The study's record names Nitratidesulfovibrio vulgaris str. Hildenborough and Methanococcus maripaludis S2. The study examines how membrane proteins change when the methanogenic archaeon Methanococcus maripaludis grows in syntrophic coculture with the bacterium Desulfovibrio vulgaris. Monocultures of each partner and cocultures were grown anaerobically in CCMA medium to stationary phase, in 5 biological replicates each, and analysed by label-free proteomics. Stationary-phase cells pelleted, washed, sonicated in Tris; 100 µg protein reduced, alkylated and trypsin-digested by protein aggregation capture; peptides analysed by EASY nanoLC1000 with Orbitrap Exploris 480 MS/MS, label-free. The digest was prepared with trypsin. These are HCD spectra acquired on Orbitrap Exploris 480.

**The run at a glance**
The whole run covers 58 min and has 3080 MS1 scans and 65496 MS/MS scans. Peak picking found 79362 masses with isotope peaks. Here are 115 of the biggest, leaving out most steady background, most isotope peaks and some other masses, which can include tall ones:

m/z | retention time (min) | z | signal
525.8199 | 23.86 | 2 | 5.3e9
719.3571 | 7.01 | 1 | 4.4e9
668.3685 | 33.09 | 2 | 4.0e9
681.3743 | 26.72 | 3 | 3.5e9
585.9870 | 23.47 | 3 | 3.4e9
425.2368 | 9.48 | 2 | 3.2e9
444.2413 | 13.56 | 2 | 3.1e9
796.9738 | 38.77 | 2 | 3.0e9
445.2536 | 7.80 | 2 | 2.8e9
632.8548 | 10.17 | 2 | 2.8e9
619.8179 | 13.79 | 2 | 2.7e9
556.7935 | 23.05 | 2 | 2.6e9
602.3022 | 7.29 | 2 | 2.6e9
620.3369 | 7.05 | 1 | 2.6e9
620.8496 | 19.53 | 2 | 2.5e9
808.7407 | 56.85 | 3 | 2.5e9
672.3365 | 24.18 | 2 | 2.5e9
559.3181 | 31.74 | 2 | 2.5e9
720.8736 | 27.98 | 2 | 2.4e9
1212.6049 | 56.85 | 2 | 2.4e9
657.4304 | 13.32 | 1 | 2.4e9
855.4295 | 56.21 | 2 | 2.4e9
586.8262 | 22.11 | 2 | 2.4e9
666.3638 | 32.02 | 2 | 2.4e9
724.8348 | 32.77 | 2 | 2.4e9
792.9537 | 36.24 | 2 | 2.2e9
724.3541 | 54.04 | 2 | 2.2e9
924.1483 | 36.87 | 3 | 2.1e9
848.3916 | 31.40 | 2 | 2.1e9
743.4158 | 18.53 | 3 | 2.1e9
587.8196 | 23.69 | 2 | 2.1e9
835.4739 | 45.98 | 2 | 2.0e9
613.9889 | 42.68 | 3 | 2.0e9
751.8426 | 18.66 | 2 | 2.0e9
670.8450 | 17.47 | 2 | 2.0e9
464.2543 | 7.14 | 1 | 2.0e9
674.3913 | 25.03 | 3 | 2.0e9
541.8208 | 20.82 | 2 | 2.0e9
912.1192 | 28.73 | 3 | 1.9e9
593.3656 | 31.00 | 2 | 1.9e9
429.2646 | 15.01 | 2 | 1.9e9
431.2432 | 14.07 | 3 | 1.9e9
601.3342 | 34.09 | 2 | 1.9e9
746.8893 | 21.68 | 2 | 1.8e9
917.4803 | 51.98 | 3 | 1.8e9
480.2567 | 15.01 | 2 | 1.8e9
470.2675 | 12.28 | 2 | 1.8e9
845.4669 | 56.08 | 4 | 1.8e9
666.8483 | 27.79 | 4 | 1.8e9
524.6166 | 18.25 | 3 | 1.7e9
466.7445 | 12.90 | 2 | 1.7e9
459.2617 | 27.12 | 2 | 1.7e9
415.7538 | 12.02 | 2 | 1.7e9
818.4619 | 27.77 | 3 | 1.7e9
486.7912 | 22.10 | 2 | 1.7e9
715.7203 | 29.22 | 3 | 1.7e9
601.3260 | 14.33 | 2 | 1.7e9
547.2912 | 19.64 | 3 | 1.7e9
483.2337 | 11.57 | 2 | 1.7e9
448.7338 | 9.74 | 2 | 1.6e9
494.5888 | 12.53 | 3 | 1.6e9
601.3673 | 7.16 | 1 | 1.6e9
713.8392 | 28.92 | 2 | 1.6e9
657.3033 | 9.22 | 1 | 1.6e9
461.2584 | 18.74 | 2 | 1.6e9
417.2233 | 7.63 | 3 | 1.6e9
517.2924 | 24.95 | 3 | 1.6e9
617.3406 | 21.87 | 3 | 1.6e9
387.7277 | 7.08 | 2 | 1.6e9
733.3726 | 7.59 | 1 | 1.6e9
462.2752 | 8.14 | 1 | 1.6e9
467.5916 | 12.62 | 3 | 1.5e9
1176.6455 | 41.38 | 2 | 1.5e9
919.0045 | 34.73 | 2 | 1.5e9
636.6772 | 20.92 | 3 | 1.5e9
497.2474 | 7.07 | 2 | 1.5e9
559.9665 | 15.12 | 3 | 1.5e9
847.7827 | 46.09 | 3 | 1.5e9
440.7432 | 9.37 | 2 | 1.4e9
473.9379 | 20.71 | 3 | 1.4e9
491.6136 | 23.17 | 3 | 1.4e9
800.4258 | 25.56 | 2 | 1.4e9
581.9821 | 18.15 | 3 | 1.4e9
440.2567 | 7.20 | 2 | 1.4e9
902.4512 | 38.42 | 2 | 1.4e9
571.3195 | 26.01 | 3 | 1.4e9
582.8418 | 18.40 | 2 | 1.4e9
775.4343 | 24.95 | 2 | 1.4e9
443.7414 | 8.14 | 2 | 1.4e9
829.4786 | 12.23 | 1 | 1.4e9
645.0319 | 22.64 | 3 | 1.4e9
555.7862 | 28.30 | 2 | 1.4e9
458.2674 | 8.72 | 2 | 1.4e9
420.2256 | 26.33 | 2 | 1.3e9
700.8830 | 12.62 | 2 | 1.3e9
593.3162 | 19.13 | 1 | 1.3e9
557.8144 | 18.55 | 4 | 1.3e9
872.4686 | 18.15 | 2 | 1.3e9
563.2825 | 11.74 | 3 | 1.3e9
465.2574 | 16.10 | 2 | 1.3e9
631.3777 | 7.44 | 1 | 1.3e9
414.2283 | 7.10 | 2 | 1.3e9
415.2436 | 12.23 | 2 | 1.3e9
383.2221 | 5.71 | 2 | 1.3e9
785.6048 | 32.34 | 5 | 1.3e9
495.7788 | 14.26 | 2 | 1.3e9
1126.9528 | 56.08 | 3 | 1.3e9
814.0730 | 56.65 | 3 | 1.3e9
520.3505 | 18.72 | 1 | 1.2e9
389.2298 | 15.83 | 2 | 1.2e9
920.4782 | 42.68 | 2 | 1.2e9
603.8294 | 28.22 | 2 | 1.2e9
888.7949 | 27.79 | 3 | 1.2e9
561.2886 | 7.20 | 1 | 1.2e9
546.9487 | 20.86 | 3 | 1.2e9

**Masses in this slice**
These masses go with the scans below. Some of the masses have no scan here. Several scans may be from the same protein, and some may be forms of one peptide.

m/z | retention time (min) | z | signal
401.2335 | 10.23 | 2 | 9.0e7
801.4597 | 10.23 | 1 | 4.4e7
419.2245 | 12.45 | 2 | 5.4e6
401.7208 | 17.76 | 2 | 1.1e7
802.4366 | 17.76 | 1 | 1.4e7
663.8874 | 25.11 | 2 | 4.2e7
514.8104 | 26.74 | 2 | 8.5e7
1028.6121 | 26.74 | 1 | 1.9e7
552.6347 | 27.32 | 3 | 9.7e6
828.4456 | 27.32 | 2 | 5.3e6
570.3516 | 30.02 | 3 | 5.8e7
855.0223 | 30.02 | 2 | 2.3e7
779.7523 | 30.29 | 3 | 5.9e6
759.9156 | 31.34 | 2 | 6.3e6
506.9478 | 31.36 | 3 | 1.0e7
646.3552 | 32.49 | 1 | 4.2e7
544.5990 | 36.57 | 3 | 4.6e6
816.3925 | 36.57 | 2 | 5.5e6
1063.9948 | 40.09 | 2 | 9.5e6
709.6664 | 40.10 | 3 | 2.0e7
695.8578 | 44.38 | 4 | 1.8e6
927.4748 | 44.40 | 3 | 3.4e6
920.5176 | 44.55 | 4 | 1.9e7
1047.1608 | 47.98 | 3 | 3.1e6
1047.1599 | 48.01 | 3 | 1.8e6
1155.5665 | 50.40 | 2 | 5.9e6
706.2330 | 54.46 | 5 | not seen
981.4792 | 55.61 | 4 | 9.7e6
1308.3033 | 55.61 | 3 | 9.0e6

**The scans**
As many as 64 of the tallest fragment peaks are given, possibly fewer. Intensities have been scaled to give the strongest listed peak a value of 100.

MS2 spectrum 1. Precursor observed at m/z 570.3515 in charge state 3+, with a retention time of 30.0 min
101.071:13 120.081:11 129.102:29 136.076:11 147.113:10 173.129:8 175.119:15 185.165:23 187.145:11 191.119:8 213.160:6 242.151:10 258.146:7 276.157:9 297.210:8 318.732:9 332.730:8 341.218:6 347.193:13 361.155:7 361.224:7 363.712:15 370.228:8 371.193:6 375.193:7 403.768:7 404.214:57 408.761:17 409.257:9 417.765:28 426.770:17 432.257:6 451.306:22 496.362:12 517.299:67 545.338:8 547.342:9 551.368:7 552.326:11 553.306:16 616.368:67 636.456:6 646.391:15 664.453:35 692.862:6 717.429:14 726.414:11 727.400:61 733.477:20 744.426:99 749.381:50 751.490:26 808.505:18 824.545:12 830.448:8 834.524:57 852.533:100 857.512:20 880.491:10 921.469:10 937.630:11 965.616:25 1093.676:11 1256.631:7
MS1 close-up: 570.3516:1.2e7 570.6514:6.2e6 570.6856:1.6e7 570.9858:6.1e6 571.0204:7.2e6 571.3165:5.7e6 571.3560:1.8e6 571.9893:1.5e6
Peptide candidates:
* LLRLPASTIQVIGAEK: 99%
Protein: RNA 2'-O-methyl modification protein (NOP5/NOP56) (MMP0596, Q6LZM8)
Explained peaks: {"101.071": "imm(Q)", "129.102": "y1-H2O", "147.113": "y1", "185.165": "int VI-CO", "213.160": "int VI", "242.151": "int IQ", "258.146": "y2-H2O", "276.157": "y2", "297.210": "b5++", "332.730": "b6++", "341.218": "int IQV", "347.193": "y3", "363.712": "y7-H2O++", "371.193": "int IGAE", "404.214": "y4", "417.765": "b8-H2O++", "426.770": "b8++", "496.362": "b4", "517.299": "y5", "547.342": "b10++", "616.368": "y6", "636.456": "a6", "664.453": "b6", "726.414": "y7-H2O", "727.400": "y7-NH3", "733.477": "b7-H2O", "744.426": "y7", "751.490": "b7", "834.524": "b8-H2O", "852.533": "b8", "857.512": "y8", "965.616": "b9", "1093.676": "b10"}
Probable second peptide in the scan: M(ox)NVLKEVYATIEKR [z=3] - y1 175.119, b3 361.155, y3 432.257, y5 646.391, y6 717.429, b7 830.448, y7 880.491

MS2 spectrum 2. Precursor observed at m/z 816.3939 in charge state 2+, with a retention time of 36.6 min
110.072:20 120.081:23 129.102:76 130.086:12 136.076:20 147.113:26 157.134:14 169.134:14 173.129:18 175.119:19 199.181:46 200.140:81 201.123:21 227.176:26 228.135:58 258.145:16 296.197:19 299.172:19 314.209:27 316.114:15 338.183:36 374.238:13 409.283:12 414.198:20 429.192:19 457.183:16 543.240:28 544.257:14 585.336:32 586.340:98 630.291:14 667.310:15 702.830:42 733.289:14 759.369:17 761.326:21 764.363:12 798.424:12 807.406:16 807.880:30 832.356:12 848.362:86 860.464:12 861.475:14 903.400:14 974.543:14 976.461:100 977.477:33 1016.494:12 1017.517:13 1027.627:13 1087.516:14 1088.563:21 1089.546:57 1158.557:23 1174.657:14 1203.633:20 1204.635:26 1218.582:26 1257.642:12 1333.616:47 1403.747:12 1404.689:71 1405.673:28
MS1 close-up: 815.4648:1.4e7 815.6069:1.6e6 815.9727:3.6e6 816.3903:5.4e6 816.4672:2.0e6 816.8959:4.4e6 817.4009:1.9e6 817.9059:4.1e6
Peptide candidates:
* NLADEIKSMYEYR: 99%
Protein: RNA 2'-O-methyl modification protein (NOP5/NOP56) (MMP0596, Q6LZM8)
Explained peaks: {"136.076": "imm(Y)", "175.119": "y1", "200.140": "a2", "228.135": "b2", "299.172": "b3", "316.114": "int ADE", "338.183": "y2", "414.198": "b4", "543.240": "b5", "630.291": "y4", "667.310": "y10++", "702.830": "y11++", "759.369": "y12++", "761.326": "y5", "807.880": "parent-NH3++", "848.362": "y6", "976.461": "y7", "1089.546": "y8", "1218.582": "y9", "1333.616": "y10"}
Probable second peptide in the scan: GFDHFEVALAAVVQK [z=2] - y1 147.113, y3 374.238, b4 457.183, b8 903.400, b10 1087.516, b11 1158.557

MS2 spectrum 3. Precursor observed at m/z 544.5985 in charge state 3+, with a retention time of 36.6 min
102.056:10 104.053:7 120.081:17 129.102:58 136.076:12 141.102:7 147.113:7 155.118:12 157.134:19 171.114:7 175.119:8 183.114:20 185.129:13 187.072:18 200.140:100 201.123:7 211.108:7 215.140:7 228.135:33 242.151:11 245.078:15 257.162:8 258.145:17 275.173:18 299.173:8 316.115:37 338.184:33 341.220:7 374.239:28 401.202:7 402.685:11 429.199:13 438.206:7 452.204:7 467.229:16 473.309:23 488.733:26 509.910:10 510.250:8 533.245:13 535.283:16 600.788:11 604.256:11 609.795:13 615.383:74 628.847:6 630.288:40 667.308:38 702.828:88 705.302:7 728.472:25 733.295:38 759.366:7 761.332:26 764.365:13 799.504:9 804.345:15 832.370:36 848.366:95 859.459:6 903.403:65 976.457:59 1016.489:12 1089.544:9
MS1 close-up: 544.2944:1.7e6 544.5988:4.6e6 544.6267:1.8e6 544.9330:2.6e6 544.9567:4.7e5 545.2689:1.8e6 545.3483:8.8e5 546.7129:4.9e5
Same neutral mass as scan 2, in a different charge state and at about the same time. The peaks in common include that scan's y4, y5, y6, y7, y8, y10++, y11++ and y12++.
Peptide candidates:
* NLADEIKSMYEYR: 99%
Protein: RNA 2'-O-methyl modification protein (NOP5/NOP56) (MMP0596, Q6LZM8)
Explained peaks: {"102.056": "imm(E)", "104.053": "imm(M)", "136.076": "imm(Y)", "157.134": "int LA-CO", "175.119": "y1", "185.129": "int LA", "187.072": "int AD", "200.140": "a2", "211.108": "b2-NH3", "228.135": "b2", "245.078": "int DE", "299.173": "b3", "316.115": "int ADE", "338.184": "y2", "429.199": "int LADE", "467.229": "y3", "488.733": "y7++", "600.788": "y9-H2O++", "609.795": "y9++", "630.288": "y4", "667.308": "y10++", "702.828": "y11++", "759.366": "y12++", "761.332": "y5", "848.366": "y6", "976.457": "y7", "1089.544": "y8"}
Probable second peptide in the scan: GFDHFEVALAAVVQK [z=3] - y1 147.113, y2 275.173, y3 374.239, y4 473.309, b5 604.256, y6 615.383, y7 728.472, b6 733.295, y8 799.504, b7 832.370, b8 903.403, b9 1016.489

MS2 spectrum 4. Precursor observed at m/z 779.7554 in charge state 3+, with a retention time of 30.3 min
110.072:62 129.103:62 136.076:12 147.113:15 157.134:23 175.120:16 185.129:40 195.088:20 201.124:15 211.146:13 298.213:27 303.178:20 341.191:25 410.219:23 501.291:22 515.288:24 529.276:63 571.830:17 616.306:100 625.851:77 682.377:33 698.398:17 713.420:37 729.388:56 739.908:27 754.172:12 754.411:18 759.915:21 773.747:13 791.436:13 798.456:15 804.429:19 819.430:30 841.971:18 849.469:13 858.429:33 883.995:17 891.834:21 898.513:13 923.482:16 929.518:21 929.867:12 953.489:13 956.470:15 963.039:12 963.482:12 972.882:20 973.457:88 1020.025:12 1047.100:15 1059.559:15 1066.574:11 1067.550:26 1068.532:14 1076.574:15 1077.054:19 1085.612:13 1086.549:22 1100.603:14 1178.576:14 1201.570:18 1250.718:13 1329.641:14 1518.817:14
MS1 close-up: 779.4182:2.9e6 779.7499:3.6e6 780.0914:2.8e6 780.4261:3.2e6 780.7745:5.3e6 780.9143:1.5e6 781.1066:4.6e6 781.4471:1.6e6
Peptide candidates:
* HGVIFQHPLIQGSPWWIHGK: 98%
Protein: RNA 2'-O-methyl modification protein (NOP5/NOP56) (MMP0596, Q6LZM8)
Explained peaks: {"110.072": "imm(H)", "129.103": "y1-H2O", "147.113": "y1", "195.088": "b2", "341.191": "y3", "410.219": "b7++", "515.288": "b9++", "571.830": "b10++", "682.377": "b6", "759.915": "y13++", "773.747": "parent-H2O+++", "791.436": "a7", "819.430": "b7", "923.482": "y7", "1067.550": "y9", "1100.603": "y19++", "1178.576": "y10-NH3", "1518.817": "y13"}
Probable second peptide in the scan: IALLKLHSMGADIDELSPEQR [z=3] - y1 175.120, b2 185.129, b3 298.213, y2 303.178, y4 529.276, y5 616.306, y6 729.388, y7 858.429, y8 973.457, y9 1086.549, y10 1201.570, y12 1329.641

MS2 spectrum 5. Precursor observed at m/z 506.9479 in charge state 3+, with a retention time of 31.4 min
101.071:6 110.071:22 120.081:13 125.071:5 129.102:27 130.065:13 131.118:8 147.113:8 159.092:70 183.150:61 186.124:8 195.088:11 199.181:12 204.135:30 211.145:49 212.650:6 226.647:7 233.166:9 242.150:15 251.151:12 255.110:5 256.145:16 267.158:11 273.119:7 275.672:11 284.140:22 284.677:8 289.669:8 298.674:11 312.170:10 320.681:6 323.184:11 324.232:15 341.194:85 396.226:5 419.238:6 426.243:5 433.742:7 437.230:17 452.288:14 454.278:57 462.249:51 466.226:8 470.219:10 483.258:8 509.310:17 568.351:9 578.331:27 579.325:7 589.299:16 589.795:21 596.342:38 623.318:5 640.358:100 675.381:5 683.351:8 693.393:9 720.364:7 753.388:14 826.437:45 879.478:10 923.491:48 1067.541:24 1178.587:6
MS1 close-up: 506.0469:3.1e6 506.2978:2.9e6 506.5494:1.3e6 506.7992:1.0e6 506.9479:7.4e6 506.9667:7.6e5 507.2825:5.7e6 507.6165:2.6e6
Compared with scan 4, the neutral mass is about 818.42 Da lighter. Shared peaks include that scan's y1, y3, y7 and y9.
Peptide candidates:
* PLIQGSPWWIHGK: 99%
Protein: RNA 2'-O-methyl modification protein (NOP5/NOP56) (MMP0596, Q6LZM8)
Explained peaks: {"101.071": "imm(Q)", "110.071": "imm(H)", "129.102": "y1-H2O", "147.113": "y1", "159.092": "imm(W)", "183.150": "a2", "186.124": "y2-H2O", "195.088": "int HG", "204.135": "y2", "211.145": "b2", "242.150": "int IQ", "251.151": "int IH", "255.110": "int QGS-H2O", "256.145": "int PW-CO", "273.119": "int QGS", "284.140": "int PW", "312.170": "y5-NH3++", "320.681": "y5++", "323.184": "y3-H2O", "324.232": "b3", "341.194": "y3", "437.230": "int WIH", "452.288": "b4", "454.278": "y4", "462.249": "y7++", "470.219": "int PWW", "509.310": "b5", "568.351": "a6", "578.331": "b6-H2O", "589.299": "y10-H2O++", "589.795": "y10-NH3++", "596.342": "b6", "640.358": "y5", "675.381": "b7-H2O", "693.393": "b7", "720.364": "int PWWIH", "826.437": "y6", "879.478": "b8", "923.491": "y7", "1067.541": "y9", "1178.587": "y10-NH3"}

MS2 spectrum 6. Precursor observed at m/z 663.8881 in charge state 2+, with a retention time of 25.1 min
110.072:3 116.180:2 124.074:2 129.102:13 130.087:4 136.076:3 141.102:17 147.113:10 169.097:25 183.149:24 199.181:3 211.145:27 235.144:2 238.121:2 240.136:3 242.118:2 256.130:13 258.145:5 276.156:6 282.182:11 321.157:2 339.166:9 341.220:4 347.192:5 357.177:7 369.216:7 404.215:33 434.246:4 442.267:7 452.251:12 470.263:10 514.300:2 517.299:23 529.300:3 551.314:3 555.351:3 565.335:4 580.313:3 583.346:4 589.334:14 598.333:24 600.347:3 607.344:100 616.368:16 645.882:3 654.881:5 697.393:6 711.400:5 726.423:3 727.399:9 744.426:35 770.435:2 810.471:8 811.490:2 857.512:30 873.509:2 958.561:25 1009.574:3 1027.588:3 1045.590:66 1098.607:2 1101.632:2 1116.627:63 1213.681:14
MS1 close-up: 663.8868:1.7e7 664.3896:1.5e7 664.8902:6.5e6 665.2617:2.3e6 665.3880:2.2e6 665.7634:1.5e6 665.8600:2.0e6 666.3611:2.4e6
Compared with scan 1, the neutral mass is about 382.27 Da lighter. Recurring here: that scan's y1, y2, y3, y4, y5, y6, y7 and y8. Shifted by that mass: that scan's b6 to 282.182 (b3 here), b7 to 369.216 (b4 here), b8 to 470.263 (b5 here), b9 to 583.346 (b6 here), b10 to 711.400 (b7 here).
Peptide candidates:
* LPASTIQVIGAEK: 99%
Protein: RNA 2'-O-methyl modification protein (NOP5/NOP56) (MMP0596, Q6LZM8)
Explained peaks: {"129.102": "y1-H2O", "130.087": "y1-NH3", "141.102": "int PA-CO", "147.113": "y1", "169.097": "int PA", "183.149": "a2", "211.145": "b2", "238.121": "int PAS-H2O", "256.130": "int PAS", "258.145": "y2-H2O", "276.156": "y2", "282.182": "b3", "341.220": "a4", "347.192": "y3", "357.177": "int PAST", "369.216": "b4", "404.215": "y4", "442.267": "a5", "452.251": "b5-H2O", "470.263": "b5", "517.299": "y5", "555.351": "a6", "565.335": "b6-H2O", "583.346": "b6", "598.333": "y12-H2O++", "607.344": "y12++", "616.368": "y6", "654.881": "parent-H2O++", "711.400": "b7", "726.423": "y7-H2O", "727.399": "y7-NH3", "744.426": "y7", "810.471": "b8", "857.512": "y8", "958.561": "y9", "1027.588": "y10-H2O", "1045.590": "y10", "1116.627": "y11", "1213.681": "y12"}

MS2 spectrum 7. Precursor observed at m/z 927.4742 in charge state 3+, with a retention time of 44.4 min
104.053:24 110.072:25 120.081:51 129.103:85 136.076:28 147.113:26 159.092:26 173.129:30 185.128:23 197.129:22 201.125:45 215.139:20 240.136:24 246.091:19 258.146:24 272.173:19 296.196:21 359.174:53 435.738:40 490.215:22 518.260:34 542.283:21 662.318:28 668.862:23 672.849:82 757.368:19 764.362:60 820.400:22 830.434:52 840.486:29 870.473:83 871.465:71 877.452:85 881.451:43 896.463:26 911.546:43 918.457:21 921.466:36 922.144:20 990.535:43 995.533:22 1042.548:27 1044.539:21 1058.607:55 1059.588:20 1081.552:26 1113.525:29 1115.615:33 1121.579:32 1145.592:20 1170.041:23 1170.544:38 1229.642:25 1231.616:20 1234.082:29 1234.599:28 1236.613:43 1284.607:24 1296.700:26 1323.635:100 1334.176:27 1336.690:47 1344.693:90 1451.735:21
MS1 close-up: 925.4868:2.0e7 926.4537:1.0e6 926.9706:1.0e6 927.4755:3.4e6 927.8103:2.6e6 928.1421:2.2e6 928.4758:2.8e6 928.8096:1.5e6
Peptide candidates:
* ISIAIRADAFGNDISDMLIEDMNKK: 99%
Protein: RNA 2'-O-methyl modification protein (NOP5/NOP56) (MMP0596, Q6LZM8)
Explained peaks: {"104.053": "imm(M)", "120.081": "imm(F)", "129.103": "y1-H2O", "147.113": "y1", "173.129": "a2", "185.128": "int IA", "201.125": "b2", "246.091": "int MN", "296.196": "b3-H2O", "662.318": "y11++", "672.849": "b13++", "764.362": "y6", "830.434": "b16++", "840.486": "b8", "877.452": "y7", "911.546": "b9", "921.466": "parent-H2O+++", "990.535": "y8", "1058.607": "b10", "1115.615": "b11", "1121.579": "y9", "1229.642": "b12", "1234.082": "y22++", "1236.613": "y10", "1323.635": "y11", "1334.176": "y24++", "1344.693": "b13"}

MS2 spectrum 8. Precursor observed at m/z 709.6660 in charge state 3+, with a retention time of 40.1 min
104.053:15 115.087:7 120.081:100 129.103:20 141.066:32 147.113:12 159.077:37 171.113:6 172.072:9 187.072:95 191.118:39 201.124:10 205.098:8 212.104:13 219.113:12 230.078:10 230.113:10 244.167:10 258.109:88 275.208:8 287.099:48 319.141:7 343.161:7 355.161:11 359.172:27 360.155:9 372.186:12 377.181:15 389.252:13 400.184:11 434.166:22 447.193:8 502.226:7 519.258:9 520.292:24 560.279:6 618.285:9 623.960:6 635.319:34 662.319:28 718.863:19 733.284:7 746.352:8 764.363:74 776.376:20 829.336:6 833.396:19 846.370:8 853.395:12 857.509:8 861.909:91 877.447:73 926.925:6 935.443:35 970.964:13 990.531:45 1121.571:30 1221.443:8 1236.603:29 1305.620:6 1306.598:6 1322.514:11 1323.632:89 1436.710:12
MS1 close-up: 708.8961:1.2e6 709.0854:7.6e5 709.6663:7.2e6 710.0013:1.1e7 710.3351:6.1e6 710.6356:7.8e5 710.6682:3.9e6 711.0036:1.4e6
Relative to scan 7, the neutral mass is about 653.42 Da lighter. The peaks in common include that scan's y1, y6, y7, y8, y9, y10, y11 and y11++.
Peptide candidates:
* ADAFGNDISDMLIEDMNKK: 99%
Protein: RNA 2'-O-methyl modification protein (NOP5/NOP56) (MMP0596, Q6LZM8)
Explained peaks: {"104.053": "imm(M)", "120.081": "imm(F)", "129.103": "y1-H2O", "147.113": "y1", "159.077": "a2", "172.072": "int GN", "187.072": "b2", "191.118": "int AF-CO", "201.124": "int IS", "205.098": "int FG", "219.113": "int AF", "230.078": "int ND", "230.113": "a3", "258.109": "b3", "275.208": "y2", "287.099": "int GND", "319.141": "int FGN", "343.161": "int NDI", "389.252": "y3", "400.184": "int GNDI", "434.166": "int FGND", "447.193": "int ISDM", "520.292": "y4", "623.960": "y16+++", "635.319": "y5", "662.319": "y11++", "718.863": "y12++", "746.352": "y6-H2O", "764.363": "y6", "776.376": "y13++", "833.396": "y14++", "853.395": "y15-NH3++", "861.909": "y15++", "877.447": "y7", "926.925": "y16-NH3++", "935.443": "y16++", "970.964": "y17++", "990.531": "y8", "1121.571": "y9", "1236.603": "y10", "1305.620": "y11-H2O", "1306.598": "y11-NH3", "1323.632": "y11", "1436.710": "y12"}

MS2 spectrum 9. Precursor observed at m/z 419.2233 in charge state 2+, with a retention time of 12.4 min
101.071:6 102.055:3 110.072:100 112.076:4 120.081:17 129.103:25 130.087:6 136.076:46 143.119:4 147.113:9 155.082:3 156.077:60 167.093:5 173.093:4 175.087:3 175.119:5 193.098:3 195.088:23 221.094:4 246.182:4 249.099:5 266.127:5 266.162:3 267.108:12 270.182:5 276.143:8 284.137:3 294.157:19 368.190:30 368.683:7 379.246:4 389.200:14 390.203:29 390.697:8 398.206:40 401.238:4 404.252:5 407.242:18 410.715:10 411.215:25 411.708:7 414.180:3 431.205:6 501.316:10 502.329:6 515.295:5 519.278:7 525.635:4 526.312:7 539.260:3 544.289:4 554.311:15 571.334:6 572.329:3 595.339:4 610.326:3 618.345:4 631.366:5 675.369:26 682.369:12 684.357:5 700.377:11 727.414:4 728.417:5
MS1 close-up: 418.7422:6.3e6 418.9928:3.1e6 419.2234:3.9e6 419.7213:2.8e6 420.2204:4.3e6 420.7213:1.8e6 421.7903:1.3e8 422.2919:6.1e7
Peptide candidates:
* HGVIFQH: 99%
Protein: RNA 2'-O-methyl modification protein (NOP5/NOP56) (MMP0596, Q6LZM8)
Explained peaks: {"101.071": "imm(Q)", "110.072": "imm(H)", "120.081": "imm(F)", "156.077": "y1", "167.093": "a2", "195.088": "b2", "266.127": "y2-H2O", "266.162": "a3", "267.108": "y2-NH3", "270.182": "int GVI", "276.143": "b3-H2O", "284.137": "y2", "294.157": "b3", "379.246": "a4", "407.242": "b4", "414.180": "y3-NH3", "431.205": "y3", "526.312": "a5", "544.289": "y4", "554.311": "b5", "682.369": "b6", "700.377": "y6"}

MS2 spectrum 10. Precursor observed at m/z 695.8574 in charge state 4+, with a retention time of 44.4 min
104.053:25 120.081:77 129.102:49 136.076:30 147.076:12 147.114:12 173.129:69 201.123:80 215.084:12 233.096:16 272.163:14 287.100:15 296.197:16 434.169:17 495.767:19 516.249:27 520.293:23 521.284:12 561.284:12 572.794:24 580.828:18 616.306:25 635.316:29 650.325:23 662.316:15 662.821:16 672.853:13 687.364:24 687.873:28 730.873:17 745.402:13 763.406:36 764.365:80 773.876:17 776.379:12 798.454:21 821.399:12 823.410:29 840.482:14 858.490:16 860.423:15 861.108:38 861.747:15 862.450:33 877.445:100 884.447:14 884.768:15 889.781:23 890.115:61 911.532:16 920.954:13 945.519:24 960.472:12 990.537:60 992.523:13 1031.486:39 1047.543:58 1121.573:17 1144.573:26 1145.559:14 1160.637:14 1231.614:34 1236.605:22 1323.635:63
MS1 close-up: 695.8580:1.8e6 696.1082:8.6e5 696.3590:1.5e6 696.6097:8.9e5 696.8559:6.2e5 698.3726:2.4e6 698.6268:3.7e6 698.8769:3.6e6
The same neutral mass as scan 7, at another charge and at about the same time. The peaks in common include that scan's y1, y6, y7, y8, y9, y10, y11 and y11++.
Peptide candidates:
* ISIAIRADAFGNDISDMLIEDMNKK: 99%
Protein: RNA 2'-O-methyl modification protein (NOP5/NOP56) (MMP0596, Q6LZM8)
Explained peaks: {"104.053": "imm(M)", "120.081": "imm(F)", "129.102": "y1-H2O", "147.114": "y1", "173.129": "a2", "201.123": "b2", "272.163": "int SIA", "287.100": "int GND", "296.197": "b3-H2O", "434.169": "int FGND", "495.767": "y8++", "520.293": "y4", "521.284": "b10-NH3++", "561.284": "y9++", "635.316": "y5", "662.316": "y11++", "662.821": "y11++ iso1", "672.853": "b13++", "764.365": "y6", "776.379": "y13++", "860.423": "y7-NH3", "877.445": "y7", "889.781": "y24+++", "890.115": "y24+++ iso1", "911.532": "b9", "990.537": "y8", "1121.573": "y9", "1236.605": "y10", "1323.635": "y11"}

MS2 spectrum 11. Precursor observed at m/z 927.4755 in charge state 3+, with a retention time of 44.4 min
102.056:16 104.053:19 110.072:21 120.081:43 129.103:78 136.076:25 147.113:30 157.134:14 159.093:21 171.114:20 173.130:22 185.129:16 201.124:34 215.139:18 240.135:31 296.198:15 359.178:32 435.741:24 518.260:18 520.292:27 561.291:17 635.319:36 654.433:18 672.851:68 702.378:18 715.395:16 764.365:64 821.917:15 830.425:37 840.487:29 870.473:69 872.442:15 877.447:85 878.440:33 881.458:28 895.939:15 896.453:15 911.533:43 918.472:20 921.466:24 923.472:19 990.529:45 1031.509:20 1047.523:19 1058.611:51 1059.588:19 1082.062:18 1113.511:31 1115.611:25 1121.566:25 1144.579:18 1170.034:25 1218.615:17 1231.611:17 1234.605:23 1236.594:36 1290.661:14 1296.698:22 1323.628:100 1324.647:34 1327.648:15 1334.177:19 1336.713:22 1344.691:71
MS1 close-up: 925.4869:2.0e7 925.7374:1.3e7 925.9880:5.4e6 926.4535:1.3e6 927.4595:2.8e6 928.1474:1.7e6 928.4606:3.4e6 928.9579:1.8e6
Same precursor as scan 7 and at about the same time. The peaks in common include that scan's y1, y6, y7, y8, y9, y10, y11 and y24++.
Peptide candidates:
* ISIAIRADAFGNDISDMLIEDMNKK: 99%
Protein: RNA 2'-O-methyl modification protein (NOP5/NOP56) (MMP0596, Q6LZM8)
Explained peaks: {"102.056": "imm(E)", "104.053": "imm(M)", "120.081": "imm(F)", "129.103": "y1-H2O", "147.113": "y1", "157.134": "int IA-CO", "173.130": "a2", "185.129": "int IA", "201.124": "b2", "296.198": "b3-H2O", "520.292": "y4", "561.291": "y9++", "635.319": "y5", "654.433": "b6", "672.851": "b13++", "764.365": "y6", "821.917": "b16-NH3++", "830.425": "b16++", "840.487": "b8", "877.447": "y7", "895.939": "b17++", "911.533": "b9", "921.466": "parent-H2O+++", "990.529": "y8", "1058.611": "b10", "1115.611": "b11", "1121.566": "y9", "1236.594": "y10", "1290.661": "y23++", "1323.628": "y11", "1327.648": "b13-NH3", "1334.177": "y24++", "1344.691": "b13"}

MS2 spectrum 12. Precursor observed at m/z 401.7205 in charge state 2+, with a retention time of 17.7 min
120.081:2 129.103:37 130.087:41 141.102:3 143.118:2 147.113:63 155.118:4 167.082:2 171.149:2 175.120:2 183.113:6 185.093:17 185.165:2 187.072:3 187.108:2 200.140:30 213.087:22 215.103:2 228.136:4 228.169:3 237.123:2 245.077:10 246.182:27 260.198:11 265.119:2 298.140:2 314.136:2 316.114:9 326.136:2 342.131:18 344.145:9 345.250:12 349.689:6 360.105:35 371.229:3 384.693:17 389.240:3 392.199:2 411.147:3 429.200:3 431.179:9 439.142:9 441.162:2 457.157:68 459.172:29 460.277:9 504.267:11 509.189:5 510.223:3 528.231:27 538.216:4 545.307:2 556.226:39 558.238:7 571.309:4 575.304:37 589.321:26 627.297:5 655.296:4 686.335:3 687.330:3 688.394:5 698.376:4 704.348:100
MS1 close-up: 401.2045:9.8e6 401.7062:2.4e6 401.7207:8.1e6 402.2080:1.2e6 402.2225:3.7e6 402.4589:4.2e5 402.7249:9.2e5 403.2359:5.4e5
Compared with scan 2, this peptide measures about 829.35 Da lighter. Shared peaks include scan 2's b2. Moved by the same mass: that scan's y7 to 147.113 (y1 here), y8 to 260.198 (y2 here), y9 to 389.240 (y3 here), y10 to 504.267 (y4 here).
Peptide candidates:
* NLADEIK: 99%
Protein: RNA 2'-O-methyl modification protein (NOP5/NOP56) (MMP0596, Q6LZM8)
Explained peaks: {"129.103": "y1-H2O", "130.087": "y1-NH3", "147.113": "y1", "200.140": "a2", "228.136": "b2", "260.198": "y2", "316.114": "int ADE", "371.229": "y3-H2O", "389.240": "y3", "429.200": "int LADE", "504.267": "y4", "575.304": "y5", "688.394": "y6"}

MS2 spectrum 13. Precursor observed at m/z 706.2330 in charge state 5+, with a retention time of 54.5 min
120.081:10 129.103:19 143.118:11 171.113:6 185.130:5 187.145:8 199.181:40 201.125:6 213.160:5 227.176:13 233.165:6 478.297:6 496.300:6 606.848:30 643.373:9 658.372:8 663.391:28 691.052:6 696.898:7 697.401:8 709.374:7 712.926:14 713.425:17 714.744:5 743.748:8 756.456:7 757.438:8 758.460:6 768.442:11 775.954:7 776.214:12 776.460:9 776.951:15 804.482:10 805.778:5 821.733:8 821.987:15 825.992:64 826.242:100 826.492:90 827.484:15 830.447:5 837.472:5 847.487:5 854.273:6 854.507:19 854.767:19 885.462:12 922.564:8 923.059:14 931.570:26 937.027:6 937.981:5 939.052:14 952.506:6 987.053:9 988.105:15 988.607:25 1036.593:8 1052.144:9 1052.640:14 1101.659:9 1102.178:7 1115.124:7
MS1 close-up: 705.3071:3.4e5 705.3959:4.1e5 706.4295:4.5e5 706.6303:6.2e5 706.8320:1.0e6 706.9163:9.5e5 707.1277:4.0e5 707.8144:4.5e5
Peptide candidates:
* LISLAGGIERLLRLPASTIQVIGAEKALFAHLR: 90%
Protein: RNA 2'-O-methyl modification protein (NOP5/NOP56) (MMP0596, Q6LZM8)
Explained peaks: {"120.081": "imm(F)", "199.181": "a2", "227.176": "b2", "478.297": "y8++", "496.300": "y4", "606.848": "y11++", "643.373": "y5", "663.391": "y12++", "712.926": "y13++", "713.425": "y13++ iso1", "756.456": "y6", "768.442": "y14-NH3++", "776.951": "y14++", "827.484": "y7", "854.507": "b9", "922.564": "b18-H2O++", "923.059": "b18-NH3++", "931.570": "b18++", "988.105": "b19++", "988.607": "b19++ iso1", "1052.144": "b20++", "1052.640": "b20++ iso1", "1101.659": "b21++"}

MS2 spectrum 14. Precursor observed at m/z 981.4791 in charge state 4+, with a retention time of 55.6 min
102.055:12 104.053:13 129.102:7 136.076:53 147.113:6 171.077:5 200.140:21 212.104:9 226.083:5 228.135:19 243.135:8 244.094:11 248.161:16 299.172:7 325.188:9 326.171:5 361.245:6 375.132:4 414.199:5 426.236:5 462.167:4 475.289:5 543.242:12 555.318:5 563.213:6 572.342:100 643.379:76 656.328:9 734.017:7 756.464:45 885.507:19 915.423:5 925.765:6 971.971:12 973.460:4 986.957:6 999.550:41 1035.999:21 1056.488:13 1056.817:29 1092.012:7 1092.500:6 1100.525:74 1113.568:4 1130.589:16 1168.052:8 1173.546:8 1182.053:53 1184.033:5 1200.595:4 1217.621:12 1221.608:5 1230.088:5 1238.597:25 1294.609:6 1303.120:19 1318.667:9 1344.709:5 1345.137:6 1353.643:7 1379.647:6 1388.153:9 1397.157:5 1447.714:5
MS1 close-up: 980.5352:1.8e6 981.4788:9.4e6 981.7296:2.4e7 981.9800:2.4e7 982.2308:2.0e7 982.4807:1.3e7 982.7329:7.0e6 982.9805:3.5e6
Relative to scan 2, this peptide measures about 2291.11 Da heavier. The peaks in common include scan 2's b2, b3, b4 and b5.
Peptide candidates:
* NLADEIKSMYEYRESLQEYLETSMNEIAPNLTK: 99%
Protein: RNA 2'-O-methyl modification protein (NOP5/NOP56) (MMP0596, Q6LZM8)
Explained peaks: {"102.055": "imm(E)", "104.053": "imm(M)", "129.102": "y1-H2O", "136.076": "imm(Y)", "147.113": "y1", "200.140": "a2", "212.104": "int PN", "226.083": "int NE-H2O", "228.135": "b2", "243.135": "int EI", "244.094": "int NE", "248.161": "y2", "299.172": "b3", "325.188": "int PNL", "361.245": "y3", "375.132": "int MNE", "414.199": "b4", "426.236": "int PNLT", "462.167": "int SMNE", "475.289": "y4", "543.242": "b5", "555.318": "y5-NH3", "572.342": "y5", "643.379": "y6", "656.328": "b6", "734.017": "b18+++", "756.464": "y7", "885.507": "y8", "915.423": "b15++", "971.971": "b16++", "999.550": "y9", "1035.999": "b17++", "1056.488": "b26+++", "1056.817": "b26+++ iso1", "1092.012": "b18-NH3++", "1100.525": "b18++", "1113.568": "y10-NH3", "1130.589": "y10", "1173.546": "b19-NH3++", "1182.053": "b19++", "1200.595": "y11-NH3", "1217.621": "y11", "1230.088": "b20-NH3++", "1238.597": "b20++", "1294.609": "b11", "1303.120": "b21++", "1318.667": "y12", "1345.137": "b22-NH3++", "1353.643": "b22++", "1388.153": "b23-H2O++", "1397.157": "b23++", "1447.714": "y13"}

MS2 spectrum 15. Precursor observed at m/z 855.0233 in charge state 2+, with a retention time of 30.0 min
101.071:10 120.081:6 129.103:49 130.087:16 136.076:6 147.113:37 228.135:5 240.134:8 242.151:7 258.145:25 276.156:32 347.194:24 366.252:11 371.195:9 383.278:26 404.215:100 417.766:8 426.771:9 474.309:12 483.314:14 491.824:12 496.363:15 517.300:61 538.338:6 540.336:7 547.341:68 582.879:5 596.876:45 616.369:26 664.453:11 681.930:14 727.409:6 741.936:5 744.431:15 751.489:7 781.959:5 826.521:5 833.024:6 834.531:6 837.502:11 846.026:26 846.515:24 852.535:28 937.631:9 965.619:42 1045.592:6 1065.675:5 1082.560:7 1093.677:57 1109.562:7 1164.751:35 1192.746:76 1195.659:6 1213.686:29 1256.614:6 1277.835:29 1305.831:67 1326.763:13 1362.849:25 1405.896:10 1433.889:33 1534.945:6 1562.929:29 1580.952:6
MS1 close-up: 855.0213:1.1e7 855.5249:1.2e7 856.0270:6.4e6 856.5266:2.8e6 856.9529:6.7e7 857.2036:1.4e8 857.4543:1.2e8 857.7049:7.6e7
Same neutral mass as scan 1, at another charge and at about the same time. The peaks in common include scan 1's b10++, y1, y2, y3, y4, y5, y6 and y7.
Peptide candidates:
* LLRLPASTIQVIGAEK: 99%
Protein: RNA 2'-O-methyl modification protein (NOP5/NOP56) (MMP0596, Q6LZM8)
Explained peaks: {"101.071": "imm(Q)", "129.103": "y1-H2O", "130.087": "y1-NH3", "147.113": "y1", "228.135": "int QV", "242.151": "int IQ", "258.145": "y2-H2O", "276.156": "y2", "347.194": "y3", "366.252": "b3-NH3", "371.195": "int IGAE", "383.278": "b3", "404.215": "y4", "417.766": "b8-H2O++", "426.771": "b8++", "474.309": "b9-H2O++", "483.314": "b9++", "496.363": "b4", "517.300": "y5", "538.338": "b10-H2O++", "547.341": "b10++", "596.876": "b11++", "616.369": "y6", "664.453": "b6", "681.930": "b13++", "741.936": "y14++", "744.431": "y7", "751.489": "b7", "846.026": "parent-H2O++", "846.515": "parent-NH3++", "852.535": "b8", "965.619": "b9", "1045.592": "y10", "1065.675": "a10", "1093.677": "b10", "1164.751": "a11", "1192.746": "b11", "1213.686": "y12", "1277.835": "a12", "1305.831": "b12", "1326.763": "y13", "1362.849": "b13", "1405.896": "a14", "1433.889": "b14", "1534.945": "a15", "1562.929": "b15"}

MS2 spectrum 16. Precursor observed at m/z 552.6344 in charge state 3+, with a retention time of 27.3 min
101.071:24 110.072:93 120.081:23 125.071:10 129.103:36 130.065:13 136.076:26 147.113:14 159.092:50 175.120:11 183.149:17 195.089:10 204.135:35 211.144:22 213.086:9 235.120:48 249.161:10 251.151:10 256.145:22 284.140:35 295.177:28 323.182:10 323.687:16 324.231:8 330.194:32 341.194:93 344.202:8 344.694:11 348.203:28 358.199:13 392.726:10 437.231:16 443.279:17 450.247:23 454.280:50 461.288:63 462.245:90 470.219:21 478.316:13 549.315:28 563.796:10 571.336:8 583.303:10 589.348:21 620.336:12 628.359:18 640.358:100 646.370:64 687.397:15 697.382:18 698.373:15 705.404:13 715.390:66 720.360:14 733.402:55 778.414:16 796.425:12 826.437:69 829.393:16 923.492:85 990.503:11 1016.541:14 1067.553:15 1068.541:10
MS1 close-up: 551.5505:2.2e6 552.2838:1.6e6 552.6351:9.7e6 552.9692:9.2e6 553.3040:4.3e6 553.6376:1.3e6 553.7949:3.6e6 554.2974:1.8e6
Compared with scan 5, this peptide measures about 137.06 Da heavier. Shared peaks include scan 5's y2, y3, y4, y5, y6, y7, y7++ and y9. Shifted by that mass: that scan's b2 to 348.203 (b3 here), b3 to 461.288 (b4 here), b4 to 589.348 (b5 here), b5 to 646.370 (b6 here), b6 to 733.402 (b7 here).
Peptide candidates:
* HPLIQGSPWWIHGK: 99%
Protein: RNA 2'-O-methyl modification protein (NOP5/NOP56) (MMP0596, Q6LZM8)
Explained peaks: {"101.071": "imm(Q)", "110.072": "imm(H)", "129.103": "y1-H2O", "147.113": "y1", "159.092": "imm(W)", "183.149": "int PL-CO", "195.089": "int HG", "204.135": "y2", "211.144": "int PL", "235.120": "b2", "251.151": "int IH", "256.145": "int PW-CO", "284.140": "int PW", "295.177": "b5++", "323.182": "y3-H2O", "323.687": "b6++", "324.231": "int PLI", "330.194": "b3-H2O", "341.194": "y3", "348.203": "b3", "358.199": "b7-H2O++", "437.231": "int WIH", "443.279": "b4-H2O", "454.280": "y4", "461.288": "b4", "462.245": "y7++", "470.219": "int PWW", "571.336": "b5-H2O", "583.303": "int PWWI", "589.348": "b5", "628.359": "b6-H2O", "640.358": "y5", "646.370": "b6", "705.404": "a7", "715.390": "b7-H2O", "720.360": "int PWWIH", "733.402": "b7", "826.437": "y6", "923.492": "y7", "1016.541": "b9", "1067.553": "y9"}

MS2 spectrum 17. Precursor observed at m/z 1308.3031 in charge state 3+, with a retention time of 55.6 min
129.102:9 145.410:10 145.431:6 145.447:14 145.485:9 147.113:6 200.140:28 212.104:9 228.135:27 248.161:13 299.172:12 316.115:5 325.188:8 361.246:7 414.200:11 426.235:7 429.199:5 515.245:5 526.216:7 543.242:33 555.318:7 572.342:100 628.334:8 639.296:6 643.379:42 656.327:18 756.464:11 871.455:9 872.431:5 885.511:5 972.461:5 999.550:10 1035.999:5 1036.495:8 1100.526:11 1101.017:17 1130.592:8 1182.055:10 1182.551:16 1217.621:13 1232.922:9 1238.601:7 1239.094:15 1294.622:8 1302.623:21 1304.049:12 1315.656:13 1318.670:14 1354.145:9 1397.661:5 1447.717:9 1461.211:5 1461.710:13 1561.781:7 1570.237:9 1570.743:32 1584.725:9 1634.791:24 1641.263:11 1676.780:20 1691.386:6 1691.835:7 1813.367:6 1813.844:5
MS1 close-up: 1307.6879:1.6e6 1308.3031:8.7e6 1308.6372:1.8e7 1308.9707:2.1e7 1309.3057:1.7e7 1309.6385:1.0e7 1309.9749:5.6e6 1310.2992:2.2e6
The same neutral mass as scan 14, in a different charge state and at about the same time. Recurring here: scan 14's y6, y7, y8, y9, y10, y11, y12 and y13.
Peptide candidates:
* NLADEIKSMYEYRESLQEYLETSMNEIAPNLTK: 99%
Protein: RNA 2'-O-methyl modification protein (NOP5/NOP56) (MMP0596, Q6LZM8)
Explained peaks: {"129.102": "y1-H2O", "147.113": "y1", "200.140": "a2", "212.104": "int PN", "228.135": "b2", "248.161": "y2", "299.172": "b3", "316.115": "int ADE", "325.188": "int PNL", "361.246": "y3", "414.200": "b4", "426.235": "int PNLT", "429.199": "int LADE", "515.245": "a5", "526.216": "b5-NH3", "543.242": "b5", "555.318": "y5-NH3", "572.342": "y5", "628.334": "a6", "639.296": "b6-NH3", "643.379": "y6", "656.327": "b6", "756.464": "y7", "871.455": "b8", "885.511": "y8", "999.550": "y9", "1035.999": "b17++", "1036.495": "b17++ iso1", "1100.526": "b18++", "1130.592": "y10", "1182.055": "b19++", "1182.551": "b19++ iso1", "1217.621": "y11", "1238.601": "b20++", "1239.094": "b20++ iso1", "1302.623": "parent-NH3+++", "1318.670": "y12", "1447.717": "y13", "1461.211": "y24++", "1461.710": "y24++ iso1", "1570.237": "y26++"}

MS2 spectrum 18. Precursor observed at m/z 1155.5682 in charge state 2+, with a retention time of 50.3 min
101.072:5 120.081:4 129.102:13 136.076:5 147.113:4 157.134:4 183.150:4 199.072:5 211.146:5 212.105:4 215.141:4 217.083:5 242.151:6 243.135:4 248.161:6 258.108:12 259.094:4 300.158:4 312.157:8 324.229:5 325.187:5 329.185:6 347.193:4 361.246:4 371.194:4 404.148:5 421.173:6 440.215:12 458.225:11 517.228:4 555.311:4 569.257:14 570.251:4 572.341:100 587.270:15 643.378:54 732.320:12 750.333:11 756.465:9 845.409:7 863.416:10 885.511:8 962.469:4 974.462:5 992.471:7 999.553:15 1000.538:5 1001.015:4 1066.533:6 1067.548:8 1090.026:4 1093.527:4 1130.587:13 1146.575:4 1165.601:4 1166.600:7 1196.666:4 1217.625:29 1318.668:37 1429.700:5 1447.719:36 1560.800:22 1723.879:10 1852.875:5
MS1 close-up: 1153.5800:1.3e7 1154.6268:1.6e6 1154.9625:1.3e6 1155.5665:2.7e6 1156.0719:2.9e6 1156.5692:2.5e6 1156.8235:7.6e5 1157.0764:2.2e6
Against scan 14, this peptide measures about 1612.77 Da lighter. Recurring here: that scan's y6, y7, y8, y9, y10, y11, y12 and y13.
Peptide candidates:
* ESLQEYLETSMNEIAPNLTK: 99%
Protein: RNA 2'-O-methyl modification protein (NOP5/NOP56) (MMP0596, Q6LZM8)
Explained peaks: {"101.072": "imm(Q)", "129.102": "y1-H2O", "136.076": "imm(Y)", "147.113": "y1", "199.072": "b2-H2O", "212.105": "int PN", "215.141": "int LT", "217.083": "b2", "242.151": "int LQ", "243.135": "int LE", "248.161": "y2", "258.108": "int QE", "312.157": "b3-H2O", "325.187": "int PNL", "329.185": "int SLQ", "361.246": "y3", "371.194": "int LQE", "421.173": "int QEY", "440.215": "b4-H2O", "458.225": "b4", "555.311": "y5-NH3", "569.257": "b5-H2O", "570.251": "b5-NH3", "572.341": "y5", "587.270": "b5", "643.378": "y6", "732.320": "b6-H2O", "750.333": "b6", "756.465": "y7", "845.409": "b7-H2O", "863.416": "b7", "885.511": "y8", "974.462": "b8-H2O", "992.471": "b8", "999.553": "y9", "1130.587": "y10", "1146.575": "parent-H2O++", "1217.625": "y11", "1318.668": "y12", "1429.700": "y13-H2O", "1447.719": "y13", "1560.800": "y14", "1723.879": "y15"}

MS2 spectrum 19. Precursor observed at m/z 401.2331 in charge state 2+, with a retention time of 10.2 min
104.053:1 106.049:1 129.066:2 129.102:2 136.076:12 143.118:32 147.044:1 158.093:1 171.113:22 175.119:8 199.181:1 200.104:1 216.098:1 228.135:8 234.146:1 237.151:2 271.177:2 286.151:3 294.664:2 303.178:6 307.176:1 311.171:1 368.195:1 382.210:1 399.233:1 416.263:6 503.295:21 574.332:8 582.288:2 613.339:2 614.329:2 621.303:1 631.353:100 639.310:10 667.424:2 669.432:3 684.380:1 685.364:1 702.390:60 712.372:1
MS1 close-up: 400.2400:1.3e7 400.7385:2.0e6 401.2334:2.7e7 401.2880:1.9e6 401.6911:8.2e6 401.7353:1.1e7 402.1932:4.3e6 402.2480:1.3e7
Peptide candidates:
* VAGASLGAR: 99%
Protein: RNA 2'-O-methyl modification protein (NOP5/NOP56) (MMP0596, Q6LZM8)
Explained peaks: {"129.066": "int AG", "143.118": "a2", "158.093": "y1-NH3", "171.113": "b2", "175.119": "y1", "200.104": "int AGA", "216.098": "int GAS", "228.135": "b3", "286.151": "y3-NH3", "303.178": "y3", "307.176": "y7-H2O++", "368.195": "b5-H2O", "399.233": "y4-NH3", "416.263": "y4", "503.295": "y5", "574.332": "y6", "613.339": "y7-H2O", "614.329": "y7-NH3", "631.353": "y7", "684.380": "y8-H2O", "685.364": "y8-NH3", "702.390": "y8"}

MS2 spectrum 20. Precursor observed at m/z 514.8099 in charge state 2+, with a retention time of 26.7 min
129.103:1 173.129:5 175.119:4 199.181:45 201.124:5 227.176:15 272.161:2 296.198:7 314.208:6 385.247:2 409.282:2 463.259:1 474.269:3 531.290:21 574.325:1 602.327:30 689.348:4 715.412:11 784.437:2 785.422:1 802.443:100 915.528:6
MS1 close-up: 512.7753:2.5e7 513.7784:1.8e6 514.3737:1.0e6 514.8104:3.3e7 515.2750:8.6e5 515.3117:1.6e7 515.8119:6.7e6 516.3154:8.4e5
Peptide candidates:
* LISLAGGIER: 99%
Protein: RNA 2'-O-methyl modification protein (NOP5/NOP56) (MMP0596, Q6LZM8)
Explained peaks: {"173.129": "int IS-CO", "175.119": "y1", "199.181": "a2", "201.124": "int IS", "227.176": "b2", "272.161": "int SLA", "296.198": "b3-H2O", "314.208": "b3", "385.247": "int ISLA", "409.282": "b4-H2O", "474.269": "y4", "531.290": "y5", "602.327": "y6", "715.412": "y7", "784.437": "y8-H2O", "785.422": "y8-NH3", "802.443": "y8", "915.528": "y9"}

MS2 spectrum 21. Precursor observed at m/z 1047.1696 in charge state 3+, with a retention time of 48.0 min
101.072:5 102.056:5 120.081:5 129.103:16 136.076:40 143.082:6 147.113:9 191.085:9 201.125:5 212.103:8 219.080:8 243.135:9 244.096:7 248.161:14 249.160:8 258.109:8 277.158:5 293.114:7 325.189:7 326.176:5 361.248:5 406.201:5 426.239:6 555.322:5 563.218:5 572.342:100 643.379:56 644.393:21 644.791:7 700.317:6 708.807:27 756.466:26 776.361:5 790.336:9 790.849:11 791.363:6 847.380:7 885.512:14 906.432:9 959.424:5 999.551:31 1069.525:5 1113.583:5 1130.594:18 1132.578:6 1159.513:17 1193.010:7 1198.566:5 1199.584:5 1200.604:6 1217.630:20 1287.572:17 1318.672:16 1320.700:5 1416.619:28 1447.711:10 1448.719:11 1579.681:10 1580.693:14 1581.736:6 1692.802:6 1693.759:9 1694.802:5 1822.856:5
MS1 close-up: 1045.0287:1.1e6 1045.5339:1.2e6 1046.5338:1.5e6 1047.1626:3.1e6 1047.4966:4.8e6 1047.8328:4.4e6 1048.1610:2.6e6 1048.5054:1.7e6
Against scan 14, the neutral mass is about 783.40 Da lighter. Recurring here: that scan's y6, y7, y8, y9, y10, y11, y12 and y13. Shifted by that mass, divided by the ion's charge: scan 14's b19++ to 790.336 (b12++ here).
Peptide candidates:
* SMYEYRESLQEYLETSMNEIAPNLTK: 90%
Protein: RNA 2'-O-methyl modification protein (NOP5/NOP56) (MMP0596, Q6LZM8)
Explained peaks: {"101.072": "imm(Q)", "102.056": "imm(E)", "129.103": "y1-H2O", "136.076": "imm(Y)", "147.113": "y1", "191.085": "a2", "201.125": "int SL", "212.103": "int PN", "219.080": "b2", "243.135": "int LE", "244.096": "int NE", "248.161": "y2", "249.160": "int YL-CO", "258.109": "int QE", "277.158": "int YL", "293.114": "int YE", "325.189": "int PNL", "361.248": "y3", "406.201": "int EYL", "426.239": "int PNLT", "555.322": "y5-NH3", "572.342": "y5", "643.379": "y6", "708.807": "b11++", "756.466": "y7", "790.336": "b12++", "885.512": "y8", "999.551": "y9", "1130.594": "y10", "1159.513": "b9", "1200.604": "y11-NH3", "1217.630": "y11", "1287.572": "b10", "1318.672": "y12", "1416.619": "b11", "1447.711": "y13", "1448.719": "y13 iso1", "1579.681": "b12", "1580.693": "b12 iso1"}

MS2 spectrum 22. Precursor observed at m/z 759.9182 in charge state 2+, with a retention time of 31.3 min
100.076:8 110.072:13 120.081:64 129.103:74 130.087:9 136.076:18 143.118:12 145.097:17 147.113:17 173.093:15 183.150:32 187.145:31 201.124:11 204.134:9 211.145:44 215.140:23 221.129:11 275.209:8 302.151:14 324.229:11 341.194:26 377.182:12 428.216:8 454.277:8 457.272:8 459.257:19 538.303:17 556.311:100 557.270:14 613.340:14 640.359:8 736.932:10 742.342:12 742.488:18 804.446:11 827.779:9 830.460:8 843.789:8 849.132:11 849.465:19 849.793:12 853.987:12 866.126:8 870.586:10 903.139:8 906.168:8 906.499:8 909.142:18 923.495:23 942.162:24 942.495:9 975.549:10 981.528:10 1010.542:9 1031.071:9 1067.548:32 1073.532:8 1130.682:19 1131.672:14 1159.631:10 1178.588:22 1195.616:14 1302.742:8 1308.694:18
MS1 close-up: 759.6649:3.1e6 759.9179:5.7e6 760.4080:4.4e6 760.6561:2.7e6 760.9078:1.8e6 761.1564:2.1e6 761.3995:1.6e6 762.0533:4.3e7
Same neutral mass as scan 5, at another charge and at about the same time. The peaks in common include that scan's b3, y1, y2, y3, y4, y5, y7 and y9.
Peptide candidates:
* PLIQGSPWWIHGK: 99%
Protein: RNA 2'-O-methyl modification protein (NOP5/NOP56) (MMP0596, Q6LZM8)
Explained peaks: {"110.072": "imm(H)", "129.103": "y1-H2O", "130.087": "y1-NH3", "147.113": "y1", "183.150": "a2", "204.134": "y2", "211.145": "b2", "324.229": "b3", "341.194": "y3", "454.277": "y4", "640.359": "y5", "923.495": "y7", "1067.548": "y9", "1178.588": "y10-NH3", "1195.616": "y10", "1308.694": "y11"}

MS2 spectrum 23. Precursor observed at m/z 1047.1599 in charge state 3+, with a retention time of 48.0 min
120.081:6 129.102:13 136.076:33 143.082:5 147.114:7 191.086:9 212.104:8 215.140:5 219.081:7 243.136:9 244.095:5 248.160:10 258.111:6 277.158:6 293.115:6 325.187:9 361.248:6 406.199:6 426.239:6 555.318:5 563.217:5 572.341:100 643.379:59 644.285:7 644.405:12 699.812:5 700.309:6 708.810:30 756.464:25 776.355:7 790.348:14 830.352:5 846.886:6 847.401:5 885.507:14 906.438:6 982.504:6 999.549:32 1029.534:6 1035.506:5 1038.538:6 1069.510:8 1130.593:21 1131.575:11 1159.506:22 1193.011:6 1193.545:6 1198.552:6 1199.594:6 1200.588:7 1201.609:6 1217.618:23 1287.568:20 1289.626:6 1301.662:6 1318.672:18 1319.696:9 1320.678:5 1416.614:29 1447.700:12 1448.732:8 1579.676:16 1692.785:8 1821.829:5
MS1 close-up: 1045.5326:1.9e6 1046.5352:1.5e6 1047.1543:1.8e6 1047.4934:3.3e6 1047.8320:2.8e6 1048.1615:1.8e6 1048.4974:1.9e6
Same precursor as scan 21 and at about the same time. The peaks in common include scan 21's y6, y7, y8, y9, y10, y11, y12 and y13.
Peptide candidates:
* SMYEYRESLQEYLETSMNEIAPNLTK: 99%
Protein: RNA 2'-O-methyl modification protein (NOP5/NOP56) (MMP0596, Q6LZM8)
Explained peaks: {"129.102": "y1-H2O", "136.076": "imm(Y)", "147.114": "y1", "191.086": "a2", "212.104": "int PN", "215.140": "int LT", "219.081": "b2", "243.136": "int LE", "244.095": "int NE", "248.160": "y2", "258.111": "int QE", "277.158": "int YL", "293.115": "int YE", "325.187": "int PNL", "361.248": "y3", "406.199": "int EYL", "426.239": "int PNLT", "555.318": "y5-NH3", "572.341": "y5", "643.379": "y6", "644.285": "b10++", "699.812": "b11-H2O++", "700.309": "b11-H2O++ iso1", "708.810": "b11++", "756.464": "y7", "790.348": "b12++", "830.352": "b6", "846.886": "b13++", "885.507": "y8", "999.549": "y9", "1130.593": "y10", "1159.506": "b9", "1200.588": "y11-NH3", "1217.618": "y11", "1287.568": "b10", "1301.662": "y12-NH3", "1318.672": "y12", "1416.614": "b11", "1447.700": "y13", "1579.676": "b12", "1821.829": "b14"}

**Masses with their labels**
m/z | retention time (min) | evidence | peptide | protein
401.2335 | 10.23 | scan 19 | VAGASLGAR | RNA 2'-O-methyl modification protein (NOP5/NOP56) (Q6LZM8)
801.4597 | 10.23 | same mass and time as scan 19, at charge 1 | VAGASLGAR | RNA 2'-O-methyl modification protein (NOP5/NOP56) (Q6LZM8)
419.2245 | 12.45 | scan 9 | HGVIFQH | RNA 2'-O-methyl modification protein (NOP5/NOP56) (Q6LZM8)
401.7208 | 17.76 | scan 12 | NLADEIK | RNA 2'-O-methyl modification protein (NOP5/NOP56) (Q6LZM8)
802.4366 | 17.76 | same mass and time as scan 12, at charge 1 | NLADEIK | RNA 2'-O-methyl modification protein (NOP5/NOP56) (Q6LZM8)
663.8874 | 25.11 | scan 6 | LPASTIQVIGAEK | RNA 2'-O-methyl modification protein (NOP5/NOP56) (Q6LZM8)
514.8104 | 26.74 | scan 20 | LISLAGGIER | RNA 2'-O-methyl modification protein (NOP5/NOP56) (Q6LZM8)
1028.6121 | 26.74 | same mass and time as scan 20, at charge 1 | LISLAGGIER | RNA 2'-O-methyl modification protein (NOP5/NOP56) (Q6LZM8)
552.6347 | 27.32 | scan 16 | HPLIQGSPWWIHGK | RNA 2'-O-methyl modification protein (NOP5/NOP56) (Q6LZM8)
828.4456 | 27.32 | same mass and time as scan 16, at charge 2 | HPLIQGSPWWIHGK | RNA 2'-O-methyl modification protein (NOP5/NOP56) (Q6LZM8)
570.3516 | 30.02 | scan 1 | LLRLPASTIQVIGAEK | RNA 2'-O-methyl modification protein (NOP5/NOP56) (Q6LZM8)
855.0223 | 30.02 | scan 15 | LLRLPASTIQVIGAEK | RNA 2'-O-methyl modification protein (NOP5/NOP56) (Q6LZM8)
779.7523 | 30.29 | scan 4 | HGVIFQHPLIQGSPWWIHGK | RNA 2'-O-methyl modification protein (NOP5/NOP56) (Q6LZM8)
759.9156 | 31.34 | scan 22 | PLIQGSPWWIHGK | RNA 2'-O-methyl modification protein (NOP5/NOP56) (Q6LZM8)
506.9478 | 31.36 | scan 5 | PLIQGSPWWIHGK | RNA 2'-O-methyl modification protein (NOP5/NOP56) (Q6LZM8)
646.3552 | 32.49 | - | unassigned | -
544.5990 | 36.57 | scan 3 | NLADEIKSMYEYR | RNA 2'-O-methyl modification protein (NOP5/NOP56) (Q6LZM8)
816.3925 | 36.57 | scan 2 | NLADEIKSMYEYR | RNA 2'-O-methyl modification protein (NOP5/NOP56) (Q6LZM8)
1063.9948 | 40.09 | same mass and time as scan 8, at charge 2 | ADAFGNDISDMLIEDMNKK | RNA 2'-O-methyl modification protein (NOP5/NOP56) (Q6LZM8)
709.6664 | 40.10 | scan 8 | ADAFGNDISDMLIEDMNKK | RNA 2'-O-methyl modification protein (NOP5/NOP56) (Q6LZM8)
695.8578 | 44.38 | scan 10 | ISIAIRADAFGNDISDMLIEDMNKK | RNA 2'-O-methyl modification protein (NOP5/NOP56) (Q6LZM8)
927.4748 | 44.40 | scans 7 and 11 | ISIAIRADAFGNDISDMLIEDMNKK | RNA 2'-O-methyl modification protein (NOP5/NOP56) (Q6LZM8)
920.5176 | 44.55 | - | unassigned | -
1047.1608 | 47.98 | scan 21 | SMYEYRESLQEYLETSMNEIAPNLTK | RNA 2'-O-methyl modification protein (NOP5/NOP56) (Q6LZM8)
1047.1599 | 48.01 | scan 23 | SMYEYRESLQEYLETSMNEIAPNLTK | RNA 2'-O-methyl modification protein (NOP5/NOP56) (Q6LZM8)
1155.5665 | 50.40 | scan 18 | ESLQEYLETSMNEIAPNLTK | RNA 2'-O-methyl modification protein (NOP5/NOP56) (Q6LZM8)
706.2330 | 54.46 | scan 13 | LISLAGGIERLLRLPASTIQVIGAEKALFAHLR | RNA 2'-O-methyl modification protein (NOP5/NOP56) (Q6LZM8)
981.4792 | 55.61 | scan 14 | NLADEIKSMYEYRESLQEYLETSMNEIAPNLTK | RNA 2'-O-methyl modification protein (NOP5/NOP56) (Q6LZM8)
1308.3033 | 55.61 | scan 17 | NLADEIKSMYEYRESLQEYLETSMNEIAPNLTK | RNA 2'-O-methyl modification protein (NOP5/NOP56) (Q6LZM8)

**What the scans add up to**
- Scans 1, 2, 3, 4, 5, 6, 7, 8, 9, 10, 11, 12, 13, 14, 15, 16, 17, 18, 19, 20, 21, 22 and 23: 16 peptides of RNA 2'-O-methyl modification protein (NOP5/NOP56) (MMP0596, Q6LZM8). These scans cover residues 224-298, 306-325 and 334-358 of its 476 residues.